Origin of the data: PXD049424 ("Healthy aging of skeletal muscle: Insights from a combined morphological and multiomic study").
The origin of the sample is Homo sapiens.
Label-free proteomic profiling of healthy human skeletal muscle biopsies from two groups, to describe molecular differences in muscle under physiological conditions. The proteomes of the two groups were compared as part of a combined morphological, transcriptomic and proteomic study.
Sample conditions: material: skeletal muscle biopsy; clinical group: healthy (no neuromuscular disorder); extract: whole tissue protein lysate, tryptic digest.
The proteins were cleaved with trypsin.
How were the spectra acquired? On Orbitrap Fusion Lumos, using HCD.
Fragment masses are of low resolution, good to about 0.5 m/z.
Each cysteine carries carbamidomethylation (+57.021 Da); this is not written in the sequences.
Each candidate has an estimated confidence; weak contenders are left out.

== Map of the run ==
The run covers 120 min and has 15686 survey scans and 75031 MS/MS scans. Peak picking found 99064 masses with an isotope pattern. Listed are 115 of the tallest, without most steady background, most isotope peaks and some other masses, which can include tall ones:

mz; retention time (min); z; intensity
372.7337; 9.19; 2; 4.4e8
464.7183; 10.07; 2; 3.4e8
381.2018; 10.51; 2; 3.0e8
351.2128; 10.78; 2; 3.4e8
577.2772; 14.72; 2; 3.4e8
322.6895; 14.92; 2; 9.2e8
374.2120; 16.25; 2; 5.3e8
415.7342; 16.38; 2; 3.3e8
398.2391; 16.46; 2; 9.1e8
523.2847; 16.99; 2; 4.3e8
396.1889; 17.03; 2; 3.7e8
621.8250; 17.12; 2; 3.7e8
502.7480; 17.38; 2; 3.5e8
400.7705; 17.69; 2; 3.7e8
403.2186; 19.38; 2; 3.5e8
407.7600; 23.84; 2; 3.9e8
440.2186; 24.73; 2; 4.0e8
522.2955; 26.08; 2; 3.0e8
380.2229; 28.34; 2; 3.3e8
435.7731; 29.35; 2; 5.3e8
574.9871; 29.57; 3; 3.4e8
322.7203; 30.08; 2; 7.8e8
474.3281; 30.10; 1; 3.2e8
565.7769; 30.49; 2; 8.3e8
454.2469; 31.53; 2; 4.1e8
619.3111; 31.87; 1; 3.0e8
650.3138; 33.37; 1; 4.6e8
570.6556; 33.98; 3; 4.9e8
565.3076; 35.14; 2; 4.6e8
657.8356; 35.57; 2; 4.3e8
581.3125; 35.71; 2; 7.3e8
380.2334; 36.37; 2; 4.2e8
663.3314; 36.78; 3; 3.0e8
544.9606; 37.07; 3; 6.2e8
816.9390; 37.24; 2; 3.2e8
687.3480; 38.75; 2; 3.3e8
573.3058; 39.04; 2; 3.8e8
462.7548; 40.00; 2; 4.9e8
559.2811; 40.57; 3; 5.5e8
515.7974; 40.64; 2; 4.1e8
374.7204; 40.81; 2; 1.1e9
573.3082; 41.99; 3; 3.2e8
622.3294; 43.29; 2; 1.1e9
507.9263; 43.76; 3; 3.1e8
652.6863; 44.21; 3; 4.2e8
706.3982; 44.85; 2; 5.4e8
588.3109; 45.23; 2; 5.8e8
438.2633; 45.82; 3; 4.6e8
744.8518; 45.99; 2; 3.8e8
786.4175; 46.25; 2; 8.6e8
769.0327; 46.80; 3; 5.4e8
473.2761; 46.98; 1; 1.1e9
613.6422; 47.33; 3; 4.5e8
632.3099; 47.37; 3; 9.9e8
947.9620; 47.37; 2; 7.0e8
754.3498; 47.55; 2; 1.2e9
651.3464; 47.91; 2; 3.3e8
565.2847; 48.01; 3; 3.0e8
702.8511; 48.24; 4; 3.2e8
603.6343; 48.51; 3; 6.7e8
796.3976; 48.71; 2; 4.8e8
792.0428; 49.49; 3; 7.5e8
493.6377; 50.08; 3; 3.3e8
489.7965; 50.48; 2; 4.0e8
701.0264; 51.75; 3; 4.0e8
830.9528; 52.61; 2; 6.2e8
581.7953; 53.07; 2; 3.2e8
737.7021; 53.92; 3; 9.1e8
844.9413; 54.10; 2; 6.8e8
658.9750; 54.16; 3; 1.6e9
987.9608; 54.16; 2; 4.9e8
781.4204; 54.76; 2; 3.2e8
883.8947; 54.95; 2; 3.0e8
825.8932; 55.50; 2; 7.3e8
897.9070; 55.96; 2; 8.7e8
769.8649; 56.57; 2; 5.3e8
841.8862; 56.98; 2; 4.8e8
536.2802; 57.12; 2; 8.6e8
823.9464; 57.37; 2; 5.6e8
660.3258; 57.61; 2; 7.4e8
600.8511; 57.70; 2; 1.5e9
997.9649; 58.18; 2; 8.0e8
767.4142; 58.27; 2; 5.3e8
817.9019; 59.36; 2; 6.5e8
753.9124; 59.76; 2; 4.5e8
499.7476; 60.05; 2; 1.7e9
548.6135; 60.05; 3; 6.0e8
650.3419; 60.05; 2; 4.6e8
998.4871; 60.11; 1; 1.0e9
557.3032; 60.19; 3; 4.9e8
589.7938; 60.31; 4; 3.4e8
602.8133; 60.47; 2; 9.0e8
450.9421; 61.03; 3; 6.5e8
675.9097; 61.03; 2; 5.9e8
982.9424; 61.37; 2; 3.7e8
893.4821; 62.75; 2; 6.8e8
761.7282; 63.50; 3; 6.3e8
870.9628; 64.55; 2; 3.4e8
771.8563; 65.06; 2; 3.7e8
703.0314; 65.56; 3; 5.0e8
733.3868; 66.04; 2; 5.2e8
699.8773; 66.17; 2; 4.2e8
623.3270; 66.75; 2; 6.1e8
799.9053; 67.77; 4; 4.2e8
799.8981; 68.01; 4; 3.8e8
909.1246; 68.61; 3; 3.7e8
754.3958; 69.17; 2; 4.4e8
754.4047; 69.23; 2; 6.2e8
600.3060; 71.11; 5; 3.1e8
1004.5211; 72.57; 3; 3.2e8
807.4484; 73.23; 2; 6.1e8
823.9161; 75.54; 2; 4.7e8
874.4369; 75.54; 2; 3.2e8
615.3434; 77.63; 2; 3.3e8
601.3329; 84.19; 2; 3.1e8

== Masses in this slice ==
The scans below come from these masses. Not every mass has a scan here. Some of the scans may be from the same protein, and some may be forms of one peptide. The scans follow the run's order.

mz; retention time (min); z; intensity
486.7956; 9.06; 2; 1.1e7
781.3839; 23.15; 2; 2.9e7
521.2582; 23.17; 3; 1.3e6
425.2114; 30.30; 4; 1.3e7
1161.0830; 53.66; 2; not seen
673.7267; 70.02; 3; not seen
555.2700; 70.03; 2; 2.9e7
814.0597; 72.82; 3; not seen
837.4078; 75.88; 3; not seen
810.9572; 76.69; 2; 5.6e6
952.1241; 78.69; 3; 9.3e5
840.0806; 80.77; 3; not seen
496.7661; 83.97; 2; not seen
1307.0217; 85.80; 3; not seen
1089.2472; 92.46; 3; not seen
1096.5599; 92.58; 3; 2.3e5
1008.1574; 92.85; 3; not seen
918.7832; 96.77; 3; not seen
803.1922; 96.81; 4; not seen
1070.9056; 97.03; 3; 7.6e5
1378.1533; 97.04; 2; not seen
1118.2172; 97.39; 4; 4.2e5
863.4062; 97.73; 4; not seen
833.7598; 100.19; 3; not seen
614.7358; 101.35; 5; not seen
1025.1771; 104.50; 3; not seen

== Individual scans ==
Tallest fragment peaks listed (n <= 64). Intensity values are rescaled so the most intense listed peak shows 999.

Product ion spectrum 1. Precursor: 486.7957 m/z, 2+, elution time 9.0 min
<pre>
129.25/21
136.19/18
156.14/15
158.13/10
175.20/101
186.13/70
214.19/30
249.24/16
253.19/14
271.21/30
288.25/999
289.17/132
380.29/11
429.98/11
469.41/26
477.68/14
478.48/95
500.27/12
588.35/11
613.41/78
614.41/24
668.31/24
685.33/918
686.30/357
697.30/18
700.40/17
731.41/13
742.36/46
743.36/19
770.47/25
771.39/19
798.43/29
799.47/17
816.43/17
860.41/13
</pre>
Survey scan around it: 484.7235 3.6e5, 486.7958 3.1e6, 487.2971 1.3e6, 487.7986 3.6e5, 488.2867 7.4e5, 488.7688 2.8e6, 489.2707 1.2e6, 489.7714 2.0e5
Assigned peaks: 175.20 -> y(1) +R | 288.25 -> y(2) +I | 685.33 -> b(6) | 798.43 -> b(7) +I | 271.21 -> y(2)-NH3 | 668.31 -> b(6)-NH3 | 770.47 -> a(7) | 686.30 -> b(6) 13C
Proposed peptide: [+42.0106]-LNTVSKIR (prob. 45%)
Protein: Endophilin-A2 (SH3GL1, Q99961) (or a close relative), if the peptide is right

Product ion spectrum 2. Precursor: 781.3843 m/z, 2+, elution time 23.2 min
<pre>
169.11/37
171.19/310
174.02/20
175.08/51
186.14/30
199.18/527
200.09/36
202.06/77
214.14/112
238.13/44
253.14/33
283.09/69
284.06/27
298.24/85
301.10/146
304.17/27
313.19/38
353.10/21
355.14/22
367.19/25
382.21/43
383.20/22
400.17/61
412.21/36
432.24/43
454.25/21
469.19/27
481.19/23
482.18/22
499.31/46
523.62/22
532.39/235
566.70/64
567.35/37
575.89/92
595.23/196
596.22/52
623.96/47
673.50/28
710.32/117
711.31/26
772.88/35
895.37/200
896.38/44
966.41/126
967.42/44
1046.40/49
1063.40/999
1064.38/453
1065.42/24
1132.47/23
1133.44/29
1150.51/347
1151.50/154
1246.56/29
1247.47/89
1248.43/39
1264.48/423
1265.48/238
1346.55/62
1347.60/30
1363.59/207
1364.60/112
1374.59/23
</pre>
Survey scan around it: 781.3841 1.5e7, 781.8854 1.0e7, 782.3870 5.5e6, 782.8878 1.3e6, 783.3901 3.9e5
Assigned peaks: 175.08 -> y(1) +R | 304.17 -> y(2) +E | 432.24 -> y(3) +Q | 595.23 -> y(4) +Y | 710.32 -> y(5) +D | 895.37 -> y(7) +NA | 966.41 -> y(8) +A | 1063.40 -> y(9) +P | 532.39 -> y(9)^2+ | 1150.51 -> y(10) +S | 575.89 -> y(10)^2+ | 1264.48 -> y(11) +N | 1363.59 -> y(12) +V | 199.18 -> b(2) +VV | 298.24 -> b(3) +V | 412.21 -> b(4) +N | 499.31 -> b(5) +S | 967.42 -> b(10) | 1046.40 -> y(9)-NH3 | 1132.47 -> y(10)-H2O | 1133.44 -> y(10)-NH3 | 1246.56 -> y(11)-H2O | 1247.47 -> y(11)-NH3 | 1346.55 -> y(12)-NH3 | 481.19 -> b(5)-H2O | 171.19 -> a(2) | 711.31 -> y(5) 13C | 896.38 -> y(7) 13C | 1064.38 -> y(9) 13C | 1151.50 -> y(10) 13C | 1248.43 -> y(11)-NH3 13C | 1265.48 -> y(11) 13C | 1347.60 -> y(12)-NH3 13C | 1364.60 -> y(12) 13C
Proposed peptide: VVVNSPANADYQER (prob. 99%)
Protein: Isoform 2 of LIM domain-binding protein 3 (LDB3, O75112-2)

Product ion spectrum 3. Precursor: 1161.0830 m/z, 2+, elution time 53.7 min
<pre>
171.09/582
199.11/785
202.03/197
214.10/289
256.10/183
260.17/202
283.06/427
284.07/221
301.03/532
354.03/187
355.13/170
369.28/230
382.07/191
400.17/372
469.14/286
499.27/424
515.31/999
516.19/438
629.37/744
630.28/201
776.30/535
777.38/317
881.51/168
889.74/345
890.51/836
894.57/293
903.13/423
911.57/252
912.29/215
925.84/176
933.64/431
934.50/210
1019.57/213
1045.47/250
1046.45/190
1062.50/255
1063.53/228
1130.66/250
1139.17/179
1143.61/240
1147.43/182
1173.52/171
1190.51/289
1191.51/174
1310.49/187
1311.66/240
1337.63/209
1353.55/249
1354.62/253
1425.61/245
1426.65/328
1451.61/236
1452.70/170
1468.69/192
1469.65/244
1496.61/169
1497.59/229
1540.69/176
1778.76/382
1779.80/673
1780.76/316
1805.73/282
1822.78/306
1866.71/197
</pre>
Assigned peaks: 260.17 -> y(2) +LK | 515.31 -> y(5) +PSA | 630.28 -> y(6) +N[+0.9840] | 933.64 -> y(8) +RF | 1062.50 -> y(9) +E | 1190.51 -> y(10) +Q | 1353.55 -> y(11) +Y | 1468.69 -> y(12) +D | 911.57 -> y(16)^2+ | 199.11 -> b(2) +VV | 499.27 -> b(5) +VNS | 1130.66 -> b(11) | 1805.73 -> b(16) | 1045.47 -> y(9)-NH3 | 1173.52 -> y(10)-NH3 | 1451.61 -> y(12)-NH3 | 171.09 -> a(2) | 516.19 -> y(5) 13C | 934.50 -> y(8) 13C | 1046.45 -> y(9)-NH3 13C | 1191.51 -> y(10) 13C | 1354.62 -> y(11) 13C | 1452.70 -> y(12)-NH3 13C
Proposed peptide: VVVNSPANADYQERFN[+0.9840]PSALK selected as M+1 (prob. 65%)
Protein: Isoform 2 of LIM domain-binding protein 3 (LDB3, O75112-2), if the peptide is right

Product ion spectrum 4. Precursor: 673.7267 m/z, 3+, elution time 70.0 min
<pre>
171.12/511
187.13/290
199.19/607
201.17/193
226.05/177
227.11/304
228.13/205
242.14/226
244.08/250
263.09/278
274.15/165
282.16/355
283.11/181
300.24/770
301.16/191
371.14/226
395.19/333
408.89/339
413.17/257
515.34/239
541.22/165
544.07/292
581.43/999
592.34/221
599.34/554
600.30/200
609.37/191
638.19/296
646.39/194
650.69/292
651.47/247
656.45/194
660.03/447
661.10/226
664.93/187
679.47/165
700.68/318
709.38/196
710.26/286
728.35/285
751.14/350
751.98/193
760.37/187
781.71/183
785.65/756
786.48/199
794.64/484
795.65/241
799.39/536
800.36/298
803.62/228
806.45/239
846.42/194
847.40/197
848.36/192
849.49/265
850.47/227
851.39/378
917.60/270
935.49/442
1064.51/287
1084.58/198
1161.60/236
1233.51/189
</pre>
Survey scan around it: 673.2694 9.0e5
Assigned peaks: none made
Proposed peptide: no reliable match

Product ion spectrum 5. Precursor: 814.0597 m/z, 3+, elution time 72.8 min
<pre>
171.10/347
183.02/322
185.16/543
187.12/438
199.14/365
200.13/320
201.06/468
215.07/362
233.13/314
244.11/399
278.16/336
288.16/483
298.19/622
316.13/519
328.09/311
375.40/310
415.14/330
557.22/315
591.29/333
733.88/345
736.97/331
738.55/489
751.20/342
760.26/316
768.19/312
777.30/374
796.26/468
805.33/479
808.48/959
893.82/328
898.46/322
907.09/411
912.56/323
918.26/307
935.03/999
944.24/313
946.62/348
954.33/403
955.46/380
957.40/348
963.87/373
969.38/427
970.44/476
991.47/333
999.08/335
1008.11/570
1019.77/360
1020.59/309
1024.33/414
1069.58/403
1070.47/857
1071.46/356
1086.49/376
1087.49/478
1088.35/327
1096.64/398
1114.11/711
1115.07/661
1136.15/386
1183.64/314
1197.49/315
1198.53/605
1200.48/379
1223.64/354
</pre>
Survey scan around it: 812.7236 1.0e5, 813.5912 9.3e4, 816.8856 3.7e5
Assigned peaks: none made
Proposed peptide: no peptide assigned

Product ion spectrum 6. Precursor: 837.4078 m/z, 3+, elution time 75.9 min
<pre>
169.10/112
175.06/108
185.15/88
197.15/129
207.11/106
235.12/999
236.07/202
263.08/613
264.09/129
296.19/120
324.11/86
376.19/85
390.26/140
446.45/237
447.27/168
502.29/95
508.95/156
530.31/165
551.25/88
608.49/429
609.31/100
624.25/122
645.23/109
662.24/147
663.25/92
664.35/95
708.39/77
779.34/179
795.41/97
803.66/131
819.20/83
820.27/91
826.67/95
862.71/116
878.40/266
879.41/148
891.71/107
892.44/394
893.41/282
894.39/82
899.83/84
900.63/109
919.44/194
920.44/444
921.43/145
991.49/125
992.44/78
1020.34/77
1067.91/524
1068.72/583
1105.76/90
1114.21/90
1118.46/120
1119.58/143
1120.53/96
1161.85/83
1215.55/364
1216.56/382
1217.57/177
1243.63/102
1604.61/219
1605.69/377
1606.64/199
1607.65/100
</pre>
Assigned peaks: none made
Proposed peptide: none found

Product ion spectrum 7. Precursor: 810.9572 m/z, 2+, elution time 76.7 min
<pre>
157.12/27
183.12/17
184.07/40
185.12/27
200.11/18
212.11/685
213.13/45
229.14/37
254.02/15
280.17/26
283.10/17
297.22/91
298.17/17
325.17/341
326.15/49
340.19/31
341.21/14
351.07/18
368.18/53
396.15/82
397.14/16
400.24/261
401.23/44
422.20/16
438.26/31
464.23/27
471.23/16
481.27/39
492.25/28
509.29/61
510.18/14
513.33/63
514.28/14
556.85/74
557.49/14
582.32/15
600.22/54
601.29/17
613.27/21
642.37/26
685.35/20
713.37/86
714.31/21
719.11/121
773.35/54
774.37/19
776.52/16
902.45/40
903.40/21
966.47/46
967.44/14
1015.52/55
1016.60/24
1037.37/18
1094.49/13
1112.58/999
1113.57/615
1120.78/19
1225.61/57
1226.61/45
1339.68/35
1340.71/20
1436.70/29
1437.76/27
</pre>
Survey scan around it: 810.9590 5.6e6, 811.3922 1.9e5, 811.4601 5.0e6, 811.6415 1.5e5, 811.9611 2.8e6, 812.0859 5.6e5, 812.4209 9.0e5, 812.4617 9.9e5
Assigned peaks: 400.24 -> y(4) | 513.33 -> y(5) +L | 642.37 -> y(6) +E | 773.35 -> y(7) +M | 902.45 -> y(8) +E | 1015.52 -> y(9) +L | 1112.58 -> y(10) +P | 556.85 -> y(10)^2+ | 1225.61 -> y(11) +I | 613.27 -> y(11)^2+ | 1339.68 -> y(12) +N | 1436.70 -> y(13) +P | 719.11 -> y(13)^2+ | 185.12 -> b(2) +LA | 396.15 -> b(4) +PN | 509.29 -> b(5) +I | 229.14 -> y(2)-NH3 | 492.25 -> b(5)-NH3 | 157.12 -> a(2) | 368.18 -> a(4) | 481.27 -> a(5) | 397.14 -> b(4) 13C | 401.23 -> y(4) 13C | 510.18 -> b(5) 13C | 514.28 -> y(5) 13C | 774.37 -> y(7) 13C | 903.40 -> y(8) 13C | 1016.60 -> y(9) 13C | 1113.57 -> y(10) 13C | 1226.61 -> y(11) 13C | 1340.71 -> y(12) 13C | 1437.76 -> y(13) 13C
Proposed peptide: LAPNIPLEMELPGVK (prob. 99%)
Protein: PDZ and LIM domain protein 3 (PDLIM3, Q53GG5)

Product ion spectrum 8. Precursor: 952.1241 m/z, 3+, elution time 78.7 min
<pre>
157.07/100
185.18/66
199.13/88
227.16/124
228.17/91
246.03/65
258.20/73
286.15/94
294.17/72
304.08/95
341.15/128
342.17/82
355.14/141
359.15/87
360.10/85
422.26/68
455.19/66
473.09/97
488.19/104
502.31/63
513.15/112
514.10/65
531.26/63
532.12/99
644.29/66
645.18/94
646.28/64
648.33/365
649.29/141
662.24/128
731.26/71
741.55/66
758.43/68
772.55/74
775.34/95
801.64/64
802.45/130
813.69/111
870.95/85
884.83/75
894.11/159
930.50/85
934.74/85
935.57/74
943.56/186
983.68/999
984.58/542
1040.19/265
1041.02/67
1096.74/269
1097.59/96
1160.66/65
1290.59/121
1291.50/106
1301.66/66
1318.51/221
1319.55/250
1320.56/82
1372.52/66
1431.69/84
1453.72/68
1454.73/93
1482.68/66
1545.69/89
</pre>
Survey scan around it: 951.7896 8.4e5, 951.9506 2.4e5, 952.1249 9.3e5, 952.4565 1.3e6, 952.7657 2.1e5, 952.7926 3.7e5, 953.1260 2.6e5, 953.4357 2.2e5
Assigned peaks: 294.17 -> y(2) +FK | 422.26 -> y(3) +Q | 648.33 -> y(5) +PE | 1290.59 -> y(10) | 1453.72 -> y(11) +Y | 813.69 -> y(13)^2+ +GD | 870.95 -> y(14)^2+ +D | 934.74 -> y(15)^2+ +Q | 983.68 -> y(16)^2+ +P | 1040.19 -> y(17)^2+ +I | 1096.74 -> y(18)^2+ +L | 894.11 -> y(22)^3+ | 304.08 -> b(3) +SSE | 662.24 -> b(6) +MNI | 775.34 -> b(7) +L | 157.07 -> b(2)-H2O | 286.15 -> b(3)-H2O | 531.26 -> b(5)-H2O | 532.12 -> b(5)-NH3 | 644.29 -> b(6)-H2O | 645.18 -> b(6)-NH3 | 758.43 -> b(7)-NH3 | 1545.69 -> b(14)-H2O | 649.29 -> y(5) 13C | 1291.50 -> y(10) 13C
Proposed peptide: SSEMNILIPQDGDYREFPIPEQFK selected as M+1 (prob. 55%); alternatively SSEMNILIPQ[+0.9840]DGDYREFPIPEQFK (prob. 20%)
Protein: Adenylyl cyclase-associated protein 2 (CAP2, P40123), if the peptide is right

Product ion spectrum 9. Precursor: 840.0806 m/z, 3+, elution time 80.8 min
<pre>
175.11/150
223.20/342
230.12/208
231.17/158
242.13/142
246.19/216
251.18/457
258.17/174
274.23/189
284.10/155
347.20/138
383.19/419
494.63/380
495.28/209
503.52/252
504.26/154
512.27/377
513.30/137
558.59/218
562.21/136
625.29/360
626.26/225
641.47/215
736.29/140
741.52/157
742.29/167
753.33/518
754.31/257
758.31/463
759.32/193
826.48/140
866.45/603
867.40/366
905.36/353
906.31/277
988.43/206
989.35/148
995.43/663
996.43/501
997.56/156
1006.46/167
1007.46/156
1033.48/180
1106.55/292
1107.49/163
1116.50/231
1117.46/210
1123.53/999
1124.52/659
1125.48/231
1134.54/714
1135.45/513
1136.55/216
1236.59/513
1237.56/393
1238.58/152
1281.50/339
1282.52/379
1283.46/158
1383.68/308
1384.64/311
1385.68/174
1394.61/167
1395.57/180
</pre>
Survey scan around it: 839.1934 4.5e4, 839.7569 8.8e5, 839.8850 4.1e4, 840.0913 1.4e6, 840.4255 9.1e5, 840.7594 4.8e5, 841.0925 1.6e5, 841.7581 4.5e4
Assigned peaks: 175.11 -> y(1) +R | 246.19 -> y(2) +A | 383.19 -> y(3) +H | 512.27 -> y(4) +E | 625.29 -> y(5) +L | 753.33 -> y(6) +Q | 866.45 -> y(7) +L | 995.43 -> y(8) +E | 1123.53 -> y(9) +Q | 562.21 -> y(9)^2+ | 1236.59 -> y(10) +L | 1383.68 -> y(11) +F | 1134.54 -> y(18)^2+ | 251.18 -> b(2) +HL | 758.31 -> b(6) | 905.36 -> b(7) +F | 1006.46 -> b(8) +T | 1282.52 -> b(10) +Q[+0.9840]F | 1395.57 -> b(11) +L | 736.29 -> y(6)-NH3 | 1106.55 -> y(9)-NH3 | 347.20 -> b(3)-H2O | 988.43 -> b(8)-H2O | 223.20 -> a(2) | 513.30 -> y(4) 13C | 754.31 -> y(6) 13C | 759.32 -> b(6) 13C | 867.40 -> y(7) 13C | 996.43 -> y(8) 13C | 1124.52 -> y(9) 13C | 1237.56 -> y(10) 13C | 1283.46 -> b(10) 13C | 1384.64 -> y(11) 13C
Proposed peptide: HLNYTEFTQ[+0.9840]FLQELQLEHAR (prob. 45%); alternatively HLNYTEFTQFLQELQLEHAR selected as M+1 (prob. 15%); alternatively HLNYTEFTQFLQ[+0.9840]ELQLEHAR (prob. 15%); alternatively HLN[+0.9840]YTEFTQFLQELQLEHAR (prob. 10%)
Protein: Electrogenic aspartate/glutamate antiporter SLC25A12, mitochondrial (SLC25A12, O75746)

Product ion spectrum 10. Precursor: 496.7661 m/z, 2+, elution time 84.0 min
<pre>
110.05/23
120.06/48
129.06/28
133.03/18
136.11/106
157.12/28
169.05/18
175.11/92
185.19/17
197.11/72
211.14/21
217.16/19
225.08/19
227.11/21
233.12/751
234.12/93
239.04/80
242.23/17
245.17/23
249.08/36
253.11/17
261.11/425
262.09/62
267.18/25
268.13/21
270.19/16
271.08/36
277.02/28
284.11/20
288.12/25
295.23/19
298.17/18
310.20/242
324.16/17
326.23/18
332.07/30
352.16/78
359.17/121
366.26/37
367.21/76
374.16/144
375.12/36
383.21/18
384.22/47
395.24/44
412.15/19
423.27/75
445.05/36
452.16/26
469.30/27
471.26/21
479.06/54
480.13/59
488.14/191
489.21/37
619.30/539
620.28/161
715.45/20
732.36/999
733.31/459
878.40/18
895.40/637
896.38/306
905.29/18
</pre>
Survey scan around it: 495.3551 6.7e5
Assigned peaks: 175.11 -> y(1) +R | 262.09 -> y(2) +S | 359.17 -> y(3) +P | 619.30 -> y(5) +FI | 310.20 -> y(5)^2+ | 732.36 -> y(6) +L | 261.11 -> b(2) +EM | 374.16 -> b(3) +L | 157.12 -> y(1)-H2O | 245.17 -> y(2)-NH3 | 715.45 -> y(6)-NH3 | 233.12 -> a(2) | 120.06 -> Imm-F | 375.12 -> b(3) 13C | 620.28 -> y(5) 13C | 733.31 -> y(6) 13C
Proposed peptide: EMLFIPSR (prob. 90%); alternatively EMLIFPSR (prob. 5%)
Protein: Coiled-coil and C2 domain-containing protein 2A (CC2D2A, Q9P2K1)

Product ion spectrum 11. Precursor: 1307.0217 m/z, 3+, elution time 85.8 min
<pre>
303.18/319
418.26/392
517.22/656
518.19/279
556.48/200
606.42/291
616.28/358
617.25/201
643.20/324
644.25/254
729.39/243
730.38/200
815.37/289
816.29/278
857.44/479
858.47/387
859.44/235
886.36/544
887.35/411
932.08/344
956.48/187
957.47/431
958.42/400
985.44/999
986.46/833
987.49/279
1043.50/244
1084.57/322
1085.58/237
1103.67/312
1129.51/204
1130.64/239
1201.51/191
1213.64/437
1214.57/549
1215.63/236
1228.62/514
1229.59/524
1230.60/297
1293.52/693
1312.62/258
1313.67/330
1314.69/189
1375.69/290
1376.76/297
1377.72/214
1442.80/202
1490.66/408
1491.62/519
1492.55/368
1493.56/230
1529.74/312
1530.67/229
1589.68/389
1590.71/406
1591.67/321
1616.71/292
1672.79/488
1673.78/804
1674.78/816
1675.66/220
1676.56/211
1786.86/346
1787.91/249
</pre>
Assigned peaks: 729.39 -> y(17)^3+ | 1229.59 -> y(19)^2+ +LC | 1293.52 -> y(20)^2+ +Q | 1043.50 -> y(25)^3+ | 517.22 -> b(9)^2+ | 1442.80 -> b(13)-H2O | 1213.64 -> b(21)-H2O^2+ or y(9)-NH3
Proposed peptide: HNIQALLKDSIVQLCTARPERPM[+15.9949]AFLREYFER selected as M+1 (prob. 15%); alternatively HNIQALLKDSIVQLCTARPERP[+15.9949]MAFLREYFER selected as M+1 (prob. 10%); alternatively HNIQALLKDSIVQLCTARP[+15.9949]ERPMAFLREYFER selected as M+1 (prob. 5%); alternatively LVSLETSCTPSTTSAILDSLVAEVKAWQSRSEALLR (prob. 5%)
Protein: cAMP-dependent protein kinase type I-alpha regulatory subunit (PRKAR1A, P10644), if the peptide is right

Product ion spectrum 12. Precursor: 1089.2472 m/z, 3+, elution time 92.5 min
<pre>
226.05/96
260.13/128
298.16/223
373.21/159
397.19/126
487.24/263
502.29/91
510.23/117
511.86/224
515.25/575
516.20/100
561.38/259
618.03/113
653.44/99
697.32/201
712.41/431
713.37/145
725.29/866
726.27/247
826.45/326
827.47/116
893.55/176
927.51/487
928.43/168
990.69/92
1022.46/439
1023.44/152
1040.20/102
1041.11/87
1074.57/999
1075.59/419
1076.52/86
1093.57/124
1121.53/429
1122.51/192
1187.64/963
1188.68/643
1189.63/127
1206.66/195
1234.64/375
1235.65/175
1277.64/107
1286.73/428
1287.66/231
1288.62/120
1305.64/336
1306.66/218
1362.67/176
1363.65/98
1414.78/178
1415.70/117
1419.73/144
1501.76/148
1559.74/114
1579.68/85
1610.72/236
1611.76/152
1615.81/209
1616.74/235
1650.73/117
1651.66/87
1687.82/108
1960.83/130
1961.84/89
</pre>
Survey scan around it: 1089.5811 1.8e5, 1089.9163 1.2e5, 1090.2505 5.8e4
Assigned peaks: none made
Proposed peptide: no peptide assigned

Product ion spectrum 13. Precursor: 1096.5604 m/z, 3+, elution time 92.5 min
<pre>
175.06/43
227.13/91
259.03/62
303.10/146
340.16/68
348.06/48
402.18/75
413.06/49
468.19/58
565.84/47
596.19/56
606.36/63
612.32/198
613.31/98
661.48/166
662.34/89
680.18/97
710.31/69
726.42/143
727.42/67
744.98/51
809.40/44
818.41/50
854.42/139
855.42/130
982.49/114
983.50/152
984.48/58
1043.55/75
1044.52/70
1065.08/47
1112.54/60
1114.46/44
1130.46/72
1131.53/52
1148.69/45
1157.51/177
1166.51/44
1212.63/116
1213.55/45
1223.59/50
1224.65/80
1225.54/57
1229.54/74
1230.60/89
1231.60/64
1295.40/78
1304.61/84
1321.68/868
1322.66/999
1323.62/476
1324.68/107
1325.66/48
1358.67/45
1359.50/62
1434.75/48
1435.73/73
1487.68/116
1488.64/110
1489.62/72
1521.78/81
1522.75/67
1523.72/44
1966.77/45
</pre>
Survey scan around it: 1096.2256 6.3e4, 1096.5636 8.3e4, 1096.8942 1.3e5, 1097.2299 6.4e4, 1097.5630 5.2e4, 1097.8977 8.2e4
Assigned peaks: 175.06 -> y(1) +R | 303.10 -> y(2) +Q | 402.18 -> y(3) +V | 612.32 -> y(5) +PL | 726.42 -> y(6) +N | 854.42 -> y(7) +Q | 982.49 -> y(8) +Q | 1224.65 -> y(10) +EL | 1321.68 -> y(11) +P | 661.48 -> y(11)^2+ | 1434.75 -> y(12) +L | 1521.78 -> y(13) +S | 1043.55 -> b(10) | 1130.46 -> b(11) +S | 565.84 -> b(11)^2+ | 1229.54 -> b(12) +V | 1358.67 -> b(13) +E | 680.18 -> b(13)^2+ | 1487.68 -> b(14) +E | 983.50 -> b(18)^2+ | 1304.61 -> y(11)-NH3 | 340.16 -> b(3)-NH3 | 1112.54 -> b(11)-H2O | 1212.63 -> b(12)-NH3 | 613.31 -> y(5) 13C | 727.42 -> y(6) 13C | 1131.53 -> b(11) 13C | 1225.54 -> y(10) 13C | 1488.64 -> b(14) 13C | 1522.75 -> y(13) 13C
Proposed peptide: KLDLDNSGSLSVEEFMSLPELQQNPLVQR selected as M+1 (prob. 75%); alternatively KLDLDN[+0.9840]SGSLSVEEFMSLPELQQNPLVQR (prob. 10%)
Protein: Calcineurin subunit B type 1 (PPP3R1, P63098)

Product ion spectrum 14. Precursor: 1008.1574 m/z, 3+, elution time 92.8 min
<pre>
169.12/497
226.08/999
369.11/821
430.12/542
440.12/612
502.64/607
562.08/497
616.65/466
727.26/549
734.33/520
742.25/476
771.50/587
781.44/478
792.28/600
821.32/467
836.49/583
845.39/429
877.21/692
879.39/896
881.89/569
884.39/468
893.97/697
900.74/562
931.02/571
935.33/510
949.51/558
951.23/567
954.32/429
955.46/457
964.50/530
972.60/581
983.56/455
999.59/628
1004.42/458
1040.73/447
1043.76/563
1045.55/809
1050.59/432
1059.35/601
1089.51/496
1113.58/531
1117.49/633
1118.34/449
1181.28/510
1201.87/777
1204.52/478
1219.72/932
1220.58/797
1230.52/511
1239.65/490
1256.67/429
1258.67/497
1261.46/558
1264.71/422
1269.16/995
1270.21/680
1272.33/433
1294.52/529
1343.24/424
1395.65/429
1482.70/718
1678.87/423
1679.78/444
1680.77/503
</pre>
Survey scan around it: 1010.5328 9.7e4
Assigned peaks: none made
Proposed peptide: no confident match

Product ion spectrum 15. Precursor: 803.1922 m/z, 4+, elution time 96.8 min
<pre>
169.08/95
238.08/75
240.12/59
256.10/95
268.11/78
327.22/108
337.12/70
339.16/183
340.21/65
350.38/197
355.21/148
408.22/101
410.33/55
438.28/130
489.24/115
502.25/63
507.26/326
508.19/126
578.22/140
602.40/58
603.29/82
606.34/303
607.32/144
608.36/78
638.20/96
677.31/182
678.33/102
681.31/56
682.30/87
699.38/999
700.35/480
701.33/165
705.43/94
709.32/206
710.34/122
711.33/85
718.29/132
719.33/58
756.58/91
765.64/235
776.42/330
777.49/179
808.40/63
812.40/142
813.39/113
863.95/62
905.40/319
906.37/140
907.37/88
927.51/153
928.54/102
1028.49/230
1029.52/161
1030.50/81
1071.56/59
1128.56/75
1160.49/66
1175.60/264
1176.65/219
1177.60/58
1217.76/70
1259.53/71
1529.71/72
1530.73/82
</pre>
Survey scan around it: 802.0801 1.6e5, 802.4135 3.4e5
Assigned peaks: 489.24 -> y(4) | 602.40 -> y(5) +I | 699.38 -> y(6) +P | 350.38 -> y(6)^2+ | 812.40 -> y(7) +I | 927.51 -> y(8) +D | 1028.49 -> y(9) +T | 1175.60 -> y(10) +F | 1529.71 -> y(14) | 765.64 -> y(14)^2+ | 863.95 -> y(16)^2+ +PV | 1217.76 -> y(24)^2+ | 268.11 -> b(3) +VAP | 339.16 -> b(4) +A | 507.26 -> b(6) +PA | 578.22 -> b(7) +A | 677.31 -> b(8) +V | 776.42 -> b(9) +V | 1071.56 -> b(12) +PPT | 1128.56 -> b(13) +G | 681.31 -> y(6)-H2O | 682.30 -> y(6)-NH3 | 240.12 -> a(3) | 408.22 -> a(5) | 508.19 -> b(6) 13C | 678.33 -> b(8) 13C | 700.35 -> y(6) 13C | 777.49 -> b(9) 13C | 928.54 -> y(8) 13C | 1029.52 -> y(9) 13C | 1176.65 -> y(10) 13C | 1530.73 -> y(14) 13C
Proposed peptide: VAPAPAAVVPPTGPGMAPVPTGVFTDIPISNIR (prob. 99%)
Protein: Dihydrolipoyllysine-residue acetyltransferase component of pyruvate dehydrogenase complex, mitochondrial (DLAT, P10515)

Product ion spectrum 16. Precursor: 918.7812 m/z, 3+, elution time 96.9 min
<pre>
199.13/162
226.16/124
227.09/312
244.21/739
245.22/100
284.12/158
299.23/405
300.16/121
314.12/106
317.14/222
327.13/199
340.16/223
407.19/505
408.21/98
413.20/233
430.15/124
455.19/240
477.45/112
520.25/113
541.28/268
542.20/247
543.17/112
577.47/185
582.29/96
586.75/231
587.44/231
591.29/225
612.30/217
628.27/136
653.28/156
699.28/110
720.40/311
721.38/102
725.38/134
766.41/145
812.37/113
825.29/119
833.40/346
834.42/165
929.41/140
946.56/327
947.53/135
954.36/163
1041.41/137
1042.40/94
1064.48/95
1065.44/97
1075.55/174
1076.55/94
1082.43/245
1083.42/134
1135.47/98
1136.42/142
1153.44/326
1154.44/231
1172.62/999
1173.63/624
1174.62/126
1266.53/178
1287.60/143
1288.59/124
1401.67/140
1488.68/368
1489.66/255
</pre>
Assigned peaks: 244.21 -> y(2) +PK | 407.19 -> y(3) +Y | 520.25 -> y(4) +L | 591.29 -> y(5) +A | 720.40 -> y(6) +E | 833.40 -> y(7) +L | 946.56 -> y(8) +L | 1075.55 -> y(9) +E | 1172.62 -> y(10) +P | 1401.67 -> y(12) +ND | 1488.68 -> y(13) +S | 327.13 -> b(2) +YY | 455.19 -> b(3) +Q | 825.29 -> b(6) +SPW | 954.36 -> b(7) +E | 1082.43 -> b(8) +Q | 1153.44 -> b(9) +A | 1266.53 -> b(10) +I | 226.16 -> y(2)-H2O | 227.09 -> y(2)-NH3 | 1064.48 -> b(8)-H2O | 1065.44 -> b(8)-NH3 | 1135.47 -> b(9)-H2O | 1136.42 -> b(9)-NH3 | 725.38 -> b(12)-H2O^2+ | 299.23 -> a(2) | 408.21 -> y(3) 13C | 721.38 -> y(6) 13C | 834.42 -> y(7) 13C | 947.53 -> y(8) 13C | 1076.55 -> y(9) 13C | 1083.42 -> b(8) 13C | 1154.44 -> b(9) 13C | 1173.63 -> y(10) 13C | 1489.66 -> y(13) 13C
Proposed peptide: YYQSPWEQAISNDPELLEALYPK (prob. 99%)
Protein: Myozenin-2 (MYOZ2, Q9NPC6)

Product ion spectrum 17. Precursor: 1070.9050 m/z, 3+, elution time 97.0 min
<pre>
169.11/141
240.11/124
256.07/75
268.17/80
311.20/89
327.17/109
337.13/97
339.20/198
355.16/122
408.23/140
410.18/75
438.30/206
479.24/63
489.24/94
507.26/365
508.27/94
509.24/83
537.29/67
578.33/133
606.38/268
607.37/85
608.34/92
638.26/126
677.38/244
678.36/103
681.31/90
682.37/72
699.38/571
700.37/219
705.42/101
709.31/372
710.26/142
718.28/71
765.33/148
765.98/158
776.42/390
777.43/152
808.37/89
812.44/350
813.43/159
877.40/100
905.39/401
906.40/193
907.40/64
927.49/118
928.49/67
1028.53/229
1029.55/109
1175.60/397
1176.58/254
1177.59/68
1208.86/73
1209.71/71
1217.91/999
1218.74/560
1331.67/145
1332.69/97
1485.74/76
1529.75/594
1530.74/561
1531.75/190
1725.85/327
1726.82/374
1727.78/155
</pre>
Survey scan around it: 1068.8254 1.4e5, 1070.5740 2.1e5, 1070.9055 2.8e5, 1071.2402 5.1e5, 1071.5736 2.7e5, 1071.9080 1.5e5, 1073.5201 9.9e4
Assigned peaks: 489.24 -> y(4) | 699.38 -> y(6) +PI | 812.44 -> y(7) +I | 927.49 -> y(8) +D | 1028.53 -> y(9) +T | 1175.60 -> y(10) +F | 1331.67 -> y(12) +GV | 1529.75 -> y(14) +PT | 765.33 -> y(14)^2+ | 1725.85 -> y(16) +PV | 1217.91 -> y(24)^2+ | 268.17 -> b(3) +VAP | 339.20 -> b(4) +A | 507.26 -> b(6) +PA | 578.33 -> b(7) +A | 677.38 -> b(8) +V | 776.42 -> b(9) +V | 681.31 -> y(6)-H2O | 240.11 -> a(3) | 311.20 -> a(4) | 408.23 -> a(5) | 479.24 -> a(6) | 508.27 -> b(6) 13C | 678.36 -> b(8) 13C | 700.37 -> y(6) 13C | 777.43 -> b(9) 13C | 813.43 -> y(7) 13C | 928.49 -> y(8) 13C | 1029.55 -> y(9) 13C | 1176.58 -> y(10) 13C | 1332.69 -> y(12) 13C | 1530.74 -> y(14) 13C | 1726.82 -> y(16) 13C
Proposed peptide: VAPAPAAVVPPTGPGMAPVPTGVFTDIPISNIR selected as M+1 (prob. 25%)
Protein: Dihydrolipoyllysine-residue acetyltransferase component of pyruvate dehydrogenase complex, mitochondrial (DLAT, P10515), if the peptide is right

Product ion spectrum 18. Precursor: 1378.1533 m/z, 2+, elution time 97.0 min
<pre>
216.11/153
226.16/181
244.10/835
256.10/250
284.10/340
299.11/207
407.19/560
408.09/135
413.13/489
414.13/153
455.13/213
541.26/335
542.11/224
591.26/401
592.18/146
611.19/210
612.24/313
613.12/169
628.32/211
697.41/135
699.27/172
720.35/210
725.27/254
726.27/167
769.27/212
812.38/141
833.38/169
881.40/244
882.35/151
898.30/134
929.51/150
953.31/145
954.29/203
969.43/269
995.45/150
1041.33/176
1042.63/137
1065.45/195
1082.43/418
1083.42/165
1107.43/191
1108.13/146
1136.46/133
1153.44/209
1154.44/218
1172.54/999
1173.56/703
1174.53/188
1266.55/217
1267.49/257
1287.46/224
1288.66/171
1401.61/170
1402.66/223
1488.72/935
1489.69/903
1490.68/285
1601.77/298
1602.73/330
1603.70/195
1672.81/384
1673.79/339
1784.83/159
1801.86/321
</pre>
Against scan 16, the neutral mass is about 0.97 Da heavier. Shared peaks include that scan's b(9), b(10), y(2), y(3), y(5), y(6), y(7) and y(10).
Assigned peaks: 244.10 -> y(2) +PK | 407.19 -> y(3) +Y | 591.26 -> y(5) +AL | 720.35 -> y(6) +E | 833.38 -> y(7) +L | 1172.54 -> y(10) +PEL | 1402.66 -> y(12) +N[+0.9840]D | 1489.69 -> y(13) +S | 1602.73 -> y(14) +I | 1673.79 -> y(15) +A | 1801.86 -> y(16) +Q | 1107.43 -> y(19)^2+ +PWE | 455.13 -> b(3) +YYQ | 542.11 -> b(4) +S | 954.29 -> b(7) +PWE | 1082.43 -> b(8) +Q | 1153.44 -> b(9) +A | 1266.55 -> b(10) +I | 226.16 -> y(2)-H2O | 929.51 -> y(8)-NH3 | 1784.83 -> y(16)-NH3 | 1065.45 -> b(8)-NH3 | 1136.46 -> b(9)-NH3 | 299.11 -> a(2) | 611.19 -> a(5) | 408.09 -> y(3) 13C | 592.18 -> y(5) 13C | 1083.42 -> b(8) 13C | 1173.56 -> y(10) 13C | 1490.68 -> y(13) 13C | 1603.70 -> y(14) 13C
Proposed peptide: YYQSPWEQAISN[+0.9840]DPELLEALYPK (prob. 65%); alternatively YYQSPWEQ[+0.9840]AISNDPELLEALYPK (prob. 20%)
Protein: Myozenin-2 (MYOZ2, Q9NPC6)

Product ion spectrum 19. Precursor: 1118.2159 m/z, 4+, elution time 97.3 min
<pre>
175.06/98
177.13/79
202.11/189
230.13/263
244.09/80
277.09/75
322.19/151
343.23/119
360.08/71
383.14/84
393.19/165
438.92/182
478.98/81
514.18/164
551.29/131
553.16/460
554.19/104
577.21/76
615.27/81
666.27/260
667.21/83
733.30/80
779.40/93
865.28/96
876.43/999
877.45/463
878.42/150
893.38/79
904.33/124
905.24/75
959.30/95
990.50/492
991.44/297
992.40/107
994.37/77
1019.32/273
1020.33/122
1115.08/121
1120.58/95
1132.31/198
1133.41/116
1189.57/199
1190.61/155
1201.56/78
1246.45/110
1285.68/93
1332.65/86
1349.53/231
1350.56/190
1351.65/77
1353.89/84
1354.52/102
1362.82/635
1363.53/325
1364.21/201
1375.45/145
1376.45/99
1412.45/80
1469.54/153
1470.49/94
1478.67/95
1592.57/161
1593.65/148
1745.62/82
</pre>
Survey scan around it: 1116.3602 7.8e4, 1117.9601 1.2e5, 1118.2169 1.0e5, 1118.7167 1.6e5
Assigned peaks: 175.06 -> y(1) +R | 322.19 -> y(2) +F | 393.19 -> y(3) +A | 553.16 -> y(4) +C | 277.09 -> y(4)^2+ | 666.27 -> y(5) +L | 779.40 -> y(6) +L | 876.43 -> y(7) +P | 438.92 -> y(7)^2+ | 990.50 -> y(8) +N | 1189.57 -> y(10) +AQ | 1349.53 -> y(11) +C | 1478.67 -> y(12) +E | 1285.68 -> y(21)^2+ | 865.28 -> b(15)^2+ | 1332.65 -> y(11)-NH3 | 1592.57 -> y(13) or y(27)-H2O^2+ | 554.19 -> y(4) 13C | 667.21 -> y(5) 13C | 877.45 -> y(7) 13C | 991.44 -> y(8) 13C | 1190.61 -> y(10) 13C | 1350.56 -> y(11) 13C
Proposed peptide: NVIGGFECTCEEGFEP[+15.9949]GPMMTCEDINECAQNPLLCAFR selected as M+1 (prob. 75%)
Protein: Fibrillin-1 (FBN1, P35555), if the peptide is right

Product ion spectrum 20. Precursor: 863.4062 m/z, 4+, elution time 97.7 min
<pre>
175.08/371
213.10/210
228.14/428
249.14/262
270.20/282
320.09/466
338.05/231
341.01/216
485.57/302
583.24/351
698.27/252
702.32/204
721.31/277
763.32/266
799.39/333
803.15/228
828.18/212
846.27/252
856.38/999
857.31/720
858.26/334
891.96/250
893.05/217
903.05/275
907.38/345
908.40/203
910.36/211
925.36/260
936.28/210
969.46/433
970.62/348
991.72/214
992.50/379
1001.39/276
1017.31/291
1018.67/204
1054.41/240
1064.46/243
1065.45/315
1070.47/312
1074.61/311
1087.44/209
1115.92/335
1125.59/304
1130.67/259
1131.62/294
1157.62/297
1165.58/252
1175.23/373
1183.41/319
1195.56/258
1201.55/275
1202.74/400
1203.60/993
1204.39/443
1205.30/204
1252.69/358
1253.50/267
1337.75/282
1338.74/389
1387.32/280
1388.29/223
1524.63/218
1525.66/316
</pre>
Assigned peaks: 213.10 -> y(3)^2+ +LHR | 249.14 -> y(4)^2+ +A | 583.24 -> y(5) +S | 698.27 -> y(6) +D | 799.39 -> y(7) +T | 856.38 -> y(8) +G | 969.46 -> y(9) +I | 1070.47 -> y(10) +T | 1201.55 -> y(11) +M | 1074.61 -> y(19)^2+ | 1202.74 -> y(22)^2+ +GSI | 1252.69 -> y(23)^2+ +V | 1337.75 -> y(25)^2+ +GL | 1387.32 -> y(26)^2+ +V | 925.36 -> y(26)^3+ | 338.05 -> b(3) +SSY | 1125.59 -> b(21)^2+ | 1165.58 -> y(21)-H2O^2+ | 320.09 -> b(3)-H2O | 175.08 -> y(1) or b(2) | 1017.31 -> b(19)^2+ or y(18)^2+
Proposed peptide: SSYLNIVGLVGSIDNDFCGTDMTIGTDSALHR plus a sodium ion in place of a proton (+21.982 Da), site not determined (prob. 90%)
Protein: ATP-dependent 6-phosphofructokinase, muscle type (PFKM, P08237)

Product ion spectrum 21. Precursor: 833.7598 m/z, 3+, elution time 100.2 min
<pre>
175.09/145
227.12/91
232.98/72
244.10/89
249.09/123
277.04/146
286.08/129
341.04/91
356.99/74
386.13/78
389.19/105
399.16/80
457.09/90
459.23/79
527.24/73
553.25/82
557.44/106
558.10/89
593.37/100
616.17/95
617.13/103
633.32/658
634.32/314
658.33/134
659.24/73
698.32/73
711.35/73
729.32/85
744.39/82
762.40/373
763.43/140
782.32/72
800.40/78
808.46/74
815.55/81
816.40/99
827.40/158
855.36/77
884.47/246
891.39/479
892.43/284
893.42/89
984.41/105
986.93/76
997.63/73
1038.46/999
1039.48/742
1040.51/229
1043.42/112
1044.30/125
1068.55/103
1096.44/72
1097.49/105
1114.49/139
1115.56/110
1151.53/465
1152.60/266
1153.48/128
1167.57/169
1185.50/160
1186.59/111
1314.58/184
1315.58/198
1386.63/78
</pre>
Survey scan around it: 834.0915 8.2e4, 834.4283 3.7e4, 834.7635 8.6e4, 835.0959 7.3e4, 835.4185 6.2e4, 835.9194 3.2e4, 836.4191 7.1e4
Assigned peaks: 175.09 -> y(1) +R | 389.19 -> y(3) +TI | 633.32 -> y(5) +PF | 762.40 -> y(6) +E | 891.39 -> y(7) +E | 1038.46 -> y(8) +F | 1151.53 -> y(9) +I | 1314.58 -> y(10) +Y | 286.08 -> b(3) +LAT | 658.33 -> b(7) | 729.32 -> b(8) +A | 800.40 -> b(9) +A | 1043.42 -> b(12) +GAD | 1114.49 -> b(13) +A | 558.10 -> b(13)^2+ | 1185.50 -> b(14) +A | 593.37 -> b(14)^2+ | 744.39 -> y(6)-H2O | 997.63 -> y(19)-H2O^2+ | 399.16 -> b(4)-H2O | 527.24 -> b(6)-H2O | 711.35 -> b(8)-H2O | 782.32 -> b(9)-H2O | 1096.44 -> b(13)-H2O | 1097.49 -> b(22)-H2O^2+ | 634.32 -> y(5) 13C | 659.24 -> b(7) 13C | 763.43 -> y(6) 13C | 892.43 -> y(7) 13C | 1039.48 -> y(8) 13C | 1115.56 -> b(13) 13C | 1152.60 -> y(9) 13C | 1186.59 -> b(14) 13C
Proposed peptide: LATMAGLAAGADAAYIFEEPFTIR (prob. 99%)
Protein: ATP-dependent 6-phosphofructokinase, muscle type (PFKM, P08237)

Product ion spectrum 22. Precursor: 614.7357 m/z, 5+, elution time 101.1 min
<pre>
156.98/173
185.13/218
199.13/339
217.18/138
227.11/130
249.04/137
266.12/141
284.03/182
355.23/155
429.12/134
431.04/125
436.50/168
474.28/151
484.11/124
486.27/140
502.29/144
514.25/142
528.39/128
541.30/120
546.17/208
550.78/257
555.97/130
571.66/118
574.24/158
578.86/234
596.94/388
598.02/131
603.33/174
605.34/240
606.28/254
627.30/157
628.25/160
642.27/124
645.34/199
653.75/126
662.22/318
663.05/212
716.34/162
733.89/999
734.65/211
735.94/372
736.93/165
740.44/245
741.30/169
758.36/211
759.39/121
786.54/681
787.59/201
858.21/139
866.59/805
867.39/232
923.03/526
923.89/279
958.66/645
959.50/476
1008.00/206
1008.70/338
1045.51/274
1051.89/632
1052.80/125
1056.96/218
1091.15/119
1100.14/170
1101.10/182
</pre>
Assigned peaks: 355.23 -> y(6)^2+ | 662.22 -> y(11)^2+ | 735.94 -> y(12)^2+ +F | 786.54 -> y(13)^2+ +T | 866.59 -> y(14)^2+ +C | 923.03 -> y(15)^2+ +L | 958.66 -> y(16)^2+ +A | 1008.00 -> y(17)^2+ +V | 1051.89 -> y(18)^2+ +S | 1100.14 -> y(19)^2+ +P | 733.89 -> y(19)^3+ | 227.11 -> b(2) +LL | 574.24 -> b(5) +TFV | 758.36 -> b(7) +LA | 740.44 -> b(7)-H2O | 199.13 -> a(2) | 605.34 -> y(5)-NH3 or y(10)^2+ | 759.39 -> b(7) 13C
Proposed peptide: LLTFVLALPSVALCTFNSYLHSGHRPR (prob. 99%)
Protein: Cytochrome c oxidase subunit 6A2, mitochondrial (COX6A2, Q02221)

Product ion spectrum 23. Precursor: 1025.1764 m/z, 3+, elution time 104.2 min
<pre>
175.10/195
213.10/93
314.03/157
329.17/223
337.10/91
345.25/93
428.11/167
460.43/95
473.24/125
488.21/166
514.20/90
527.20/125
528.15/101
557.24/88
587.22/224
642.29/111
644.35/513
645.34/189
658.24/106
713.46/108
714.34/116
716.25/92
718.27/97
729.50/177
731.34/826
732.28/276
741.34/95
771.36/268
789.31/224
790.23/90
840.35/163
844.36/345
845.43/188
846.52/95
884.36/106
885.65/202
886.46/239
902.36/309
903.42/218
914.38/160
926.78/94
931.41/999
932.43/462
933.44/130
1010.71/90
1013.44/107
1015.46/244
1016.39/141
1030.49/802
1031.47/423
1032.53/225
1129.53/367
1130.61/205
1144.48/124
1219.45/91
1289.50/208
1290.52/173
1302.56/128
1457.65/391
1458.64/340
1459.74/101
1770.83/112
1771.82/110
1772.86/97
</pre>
Assigned peaks: 175.10 -> y(1) +R | 345.25 -> y(3) +AV | 473.24 -> y(4) +Q | 644.35 -> y(6) +GN | 731.34 -> y(7) +S | 844.36 -> y(8) +L | 931.41 -> y(9) +S | 1030.49 -> y(10) +V | 1129.53 -> y(11) +V | 1289.50 -> y(12) +C | 1457.65 -> y(14) +PA | 729.50 -> y(14)^2+ | 1770.83 -> y(17) +PDT | 488.21 -> b(5) | 718.27 -> b(7) +VM | 789.31 -> b(8) +A | 902.36 -> b(9) +L | 1015.46 -> b(10) +L | 1144.48 -> b(11) +E | 1302.56 -> b(13) +GT | 714.34 -> y(7)-NH3 | 914.38 -> y(9)-NH3 | 884.36 -> b(9)-H2O | 587.22 -> y(5) or b(6) | 1013.44 -> y(10)-NH3 or b(20)-H2O^2+ | 645.34 -> y(6) 13C | 732.28 -> y(7) 13C | 790.23 -> b(8) 13C | 845.43 -> y(8) 13C | 903.42 -> b(9) 13C | 932.43 -> y(9) 13C | 1016.39 -> b(10) 13C | 1031.47 -> y(10) 13C | 1130.61 -> y(11) 13C | 1290.52 -> y(12) 13C | 1458.64 -> y(14) 13C | 1771.82 -> y(17) 13C
Proposed peptide: MGVEAVMALLEGTPDTPACVVSLSGNQAVR selected as M+1 (prob. 85%)
Protein: ATP-dependent 6-phosphofructokinase, muscle type (PFKM, P08237)

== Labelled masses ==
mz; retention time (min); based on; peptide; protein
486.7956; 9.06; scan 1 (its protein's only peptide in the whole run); [+42.0106]-LNTVSKIR (only a guess); SH3GL1 (or a close relative), if the peptide is right (rests on one peptide)
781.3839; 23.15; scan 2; VVVNSPANADYQER; LDB3
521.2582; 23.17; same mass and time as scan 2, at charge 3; VVVNSPANADYQER; LDB3
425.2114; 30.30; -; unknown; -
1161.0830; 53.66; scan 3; VVVNSPANADYQERFN[+0.9840]PSALK selected as M+1 (uncertain); LDB3, if the peptide is right
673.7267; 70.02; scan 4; unknown; -
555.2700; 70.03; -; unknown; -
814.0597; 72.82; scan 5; unknown; -
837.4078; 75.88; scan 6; unknown; -
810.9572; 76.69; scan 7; LAPNIPLEMELPGVK; PDLIM3
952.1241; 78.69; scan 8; SSEMNILIPQDGDYREFPIPEQFK selected as M+1 (uncertain); CAP2, if the peptide is right
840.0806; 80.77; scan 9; HLNYTEFTQ[+0.9840]FLQELQLEHAR (modification uncertain); SLC25A12
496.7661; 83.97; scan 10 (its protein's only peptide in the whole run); EMLFIPSR; CC2D2A (rests on one peptide)
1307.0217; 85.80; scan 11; HNIQALLKDSIVQLCTARPERPM[+15.9949]AFLREYFER selected as M+1 (only a guess); PRKAR1A, if the peptide is right
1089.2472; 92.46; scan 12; unknown; -
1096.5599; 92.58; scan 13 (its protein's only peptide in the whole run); KLDLDNSGSLSVEEFMSLPELQQNPLVQR selected as M+1 (modification uncertain); PPP3R1 (rests on one peptide)
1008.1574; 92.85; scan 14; unknown; -
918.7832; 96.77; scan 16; YYQSPWEQAISNDPELLEALYPK; MYOZ2
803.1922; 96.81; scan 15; VAPAPAAVVPPTGPGMAPVPTGVFTDIPISNIR; DLAT
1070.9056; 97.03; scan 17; VAPAPAAVVPPTGPGMAPVPTGVFTDIPISNIR selected as M+1 (only a guess); DLAT, if the peptide is right
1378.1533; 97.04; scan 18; YYQSPWEQAISN[+0.9840]DPELLEALYPK (site uncertain); MYOZ2
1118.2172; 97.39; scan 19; NVIGGFECTCEEGFEP[+15.9949]GPMMTCEDINECAQNPLLCAFR selected as M+1 (uncertain); FBN1, if the peptide is right
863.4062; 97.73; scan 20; SSYLNIVGLVGSIDNDFCGTDMTIGTDSALHR with a sodium ion in place of a proton (+21.982 Da) (unlocalised); PFKM
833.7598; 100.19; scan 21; LATMAGLAAGADAAYIFEEPFTIR; PFKM
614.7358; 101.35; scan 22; LLTFVLALPSVALCTFNSYLHSGHRPR; COX6A2
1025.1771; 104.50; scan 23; MGVEAVMALLEGTPDTPACVVSLSGNQAVR selected as M+1; PFKM

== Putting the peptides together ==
- Scans 20, 21 and 23: 3 peptides of ATP-dependent 6-phosphofructokinase, muscle type (PFKM, P08237). These scans cover residues 153-184, 316-345 and 580-603 of its 780 residues.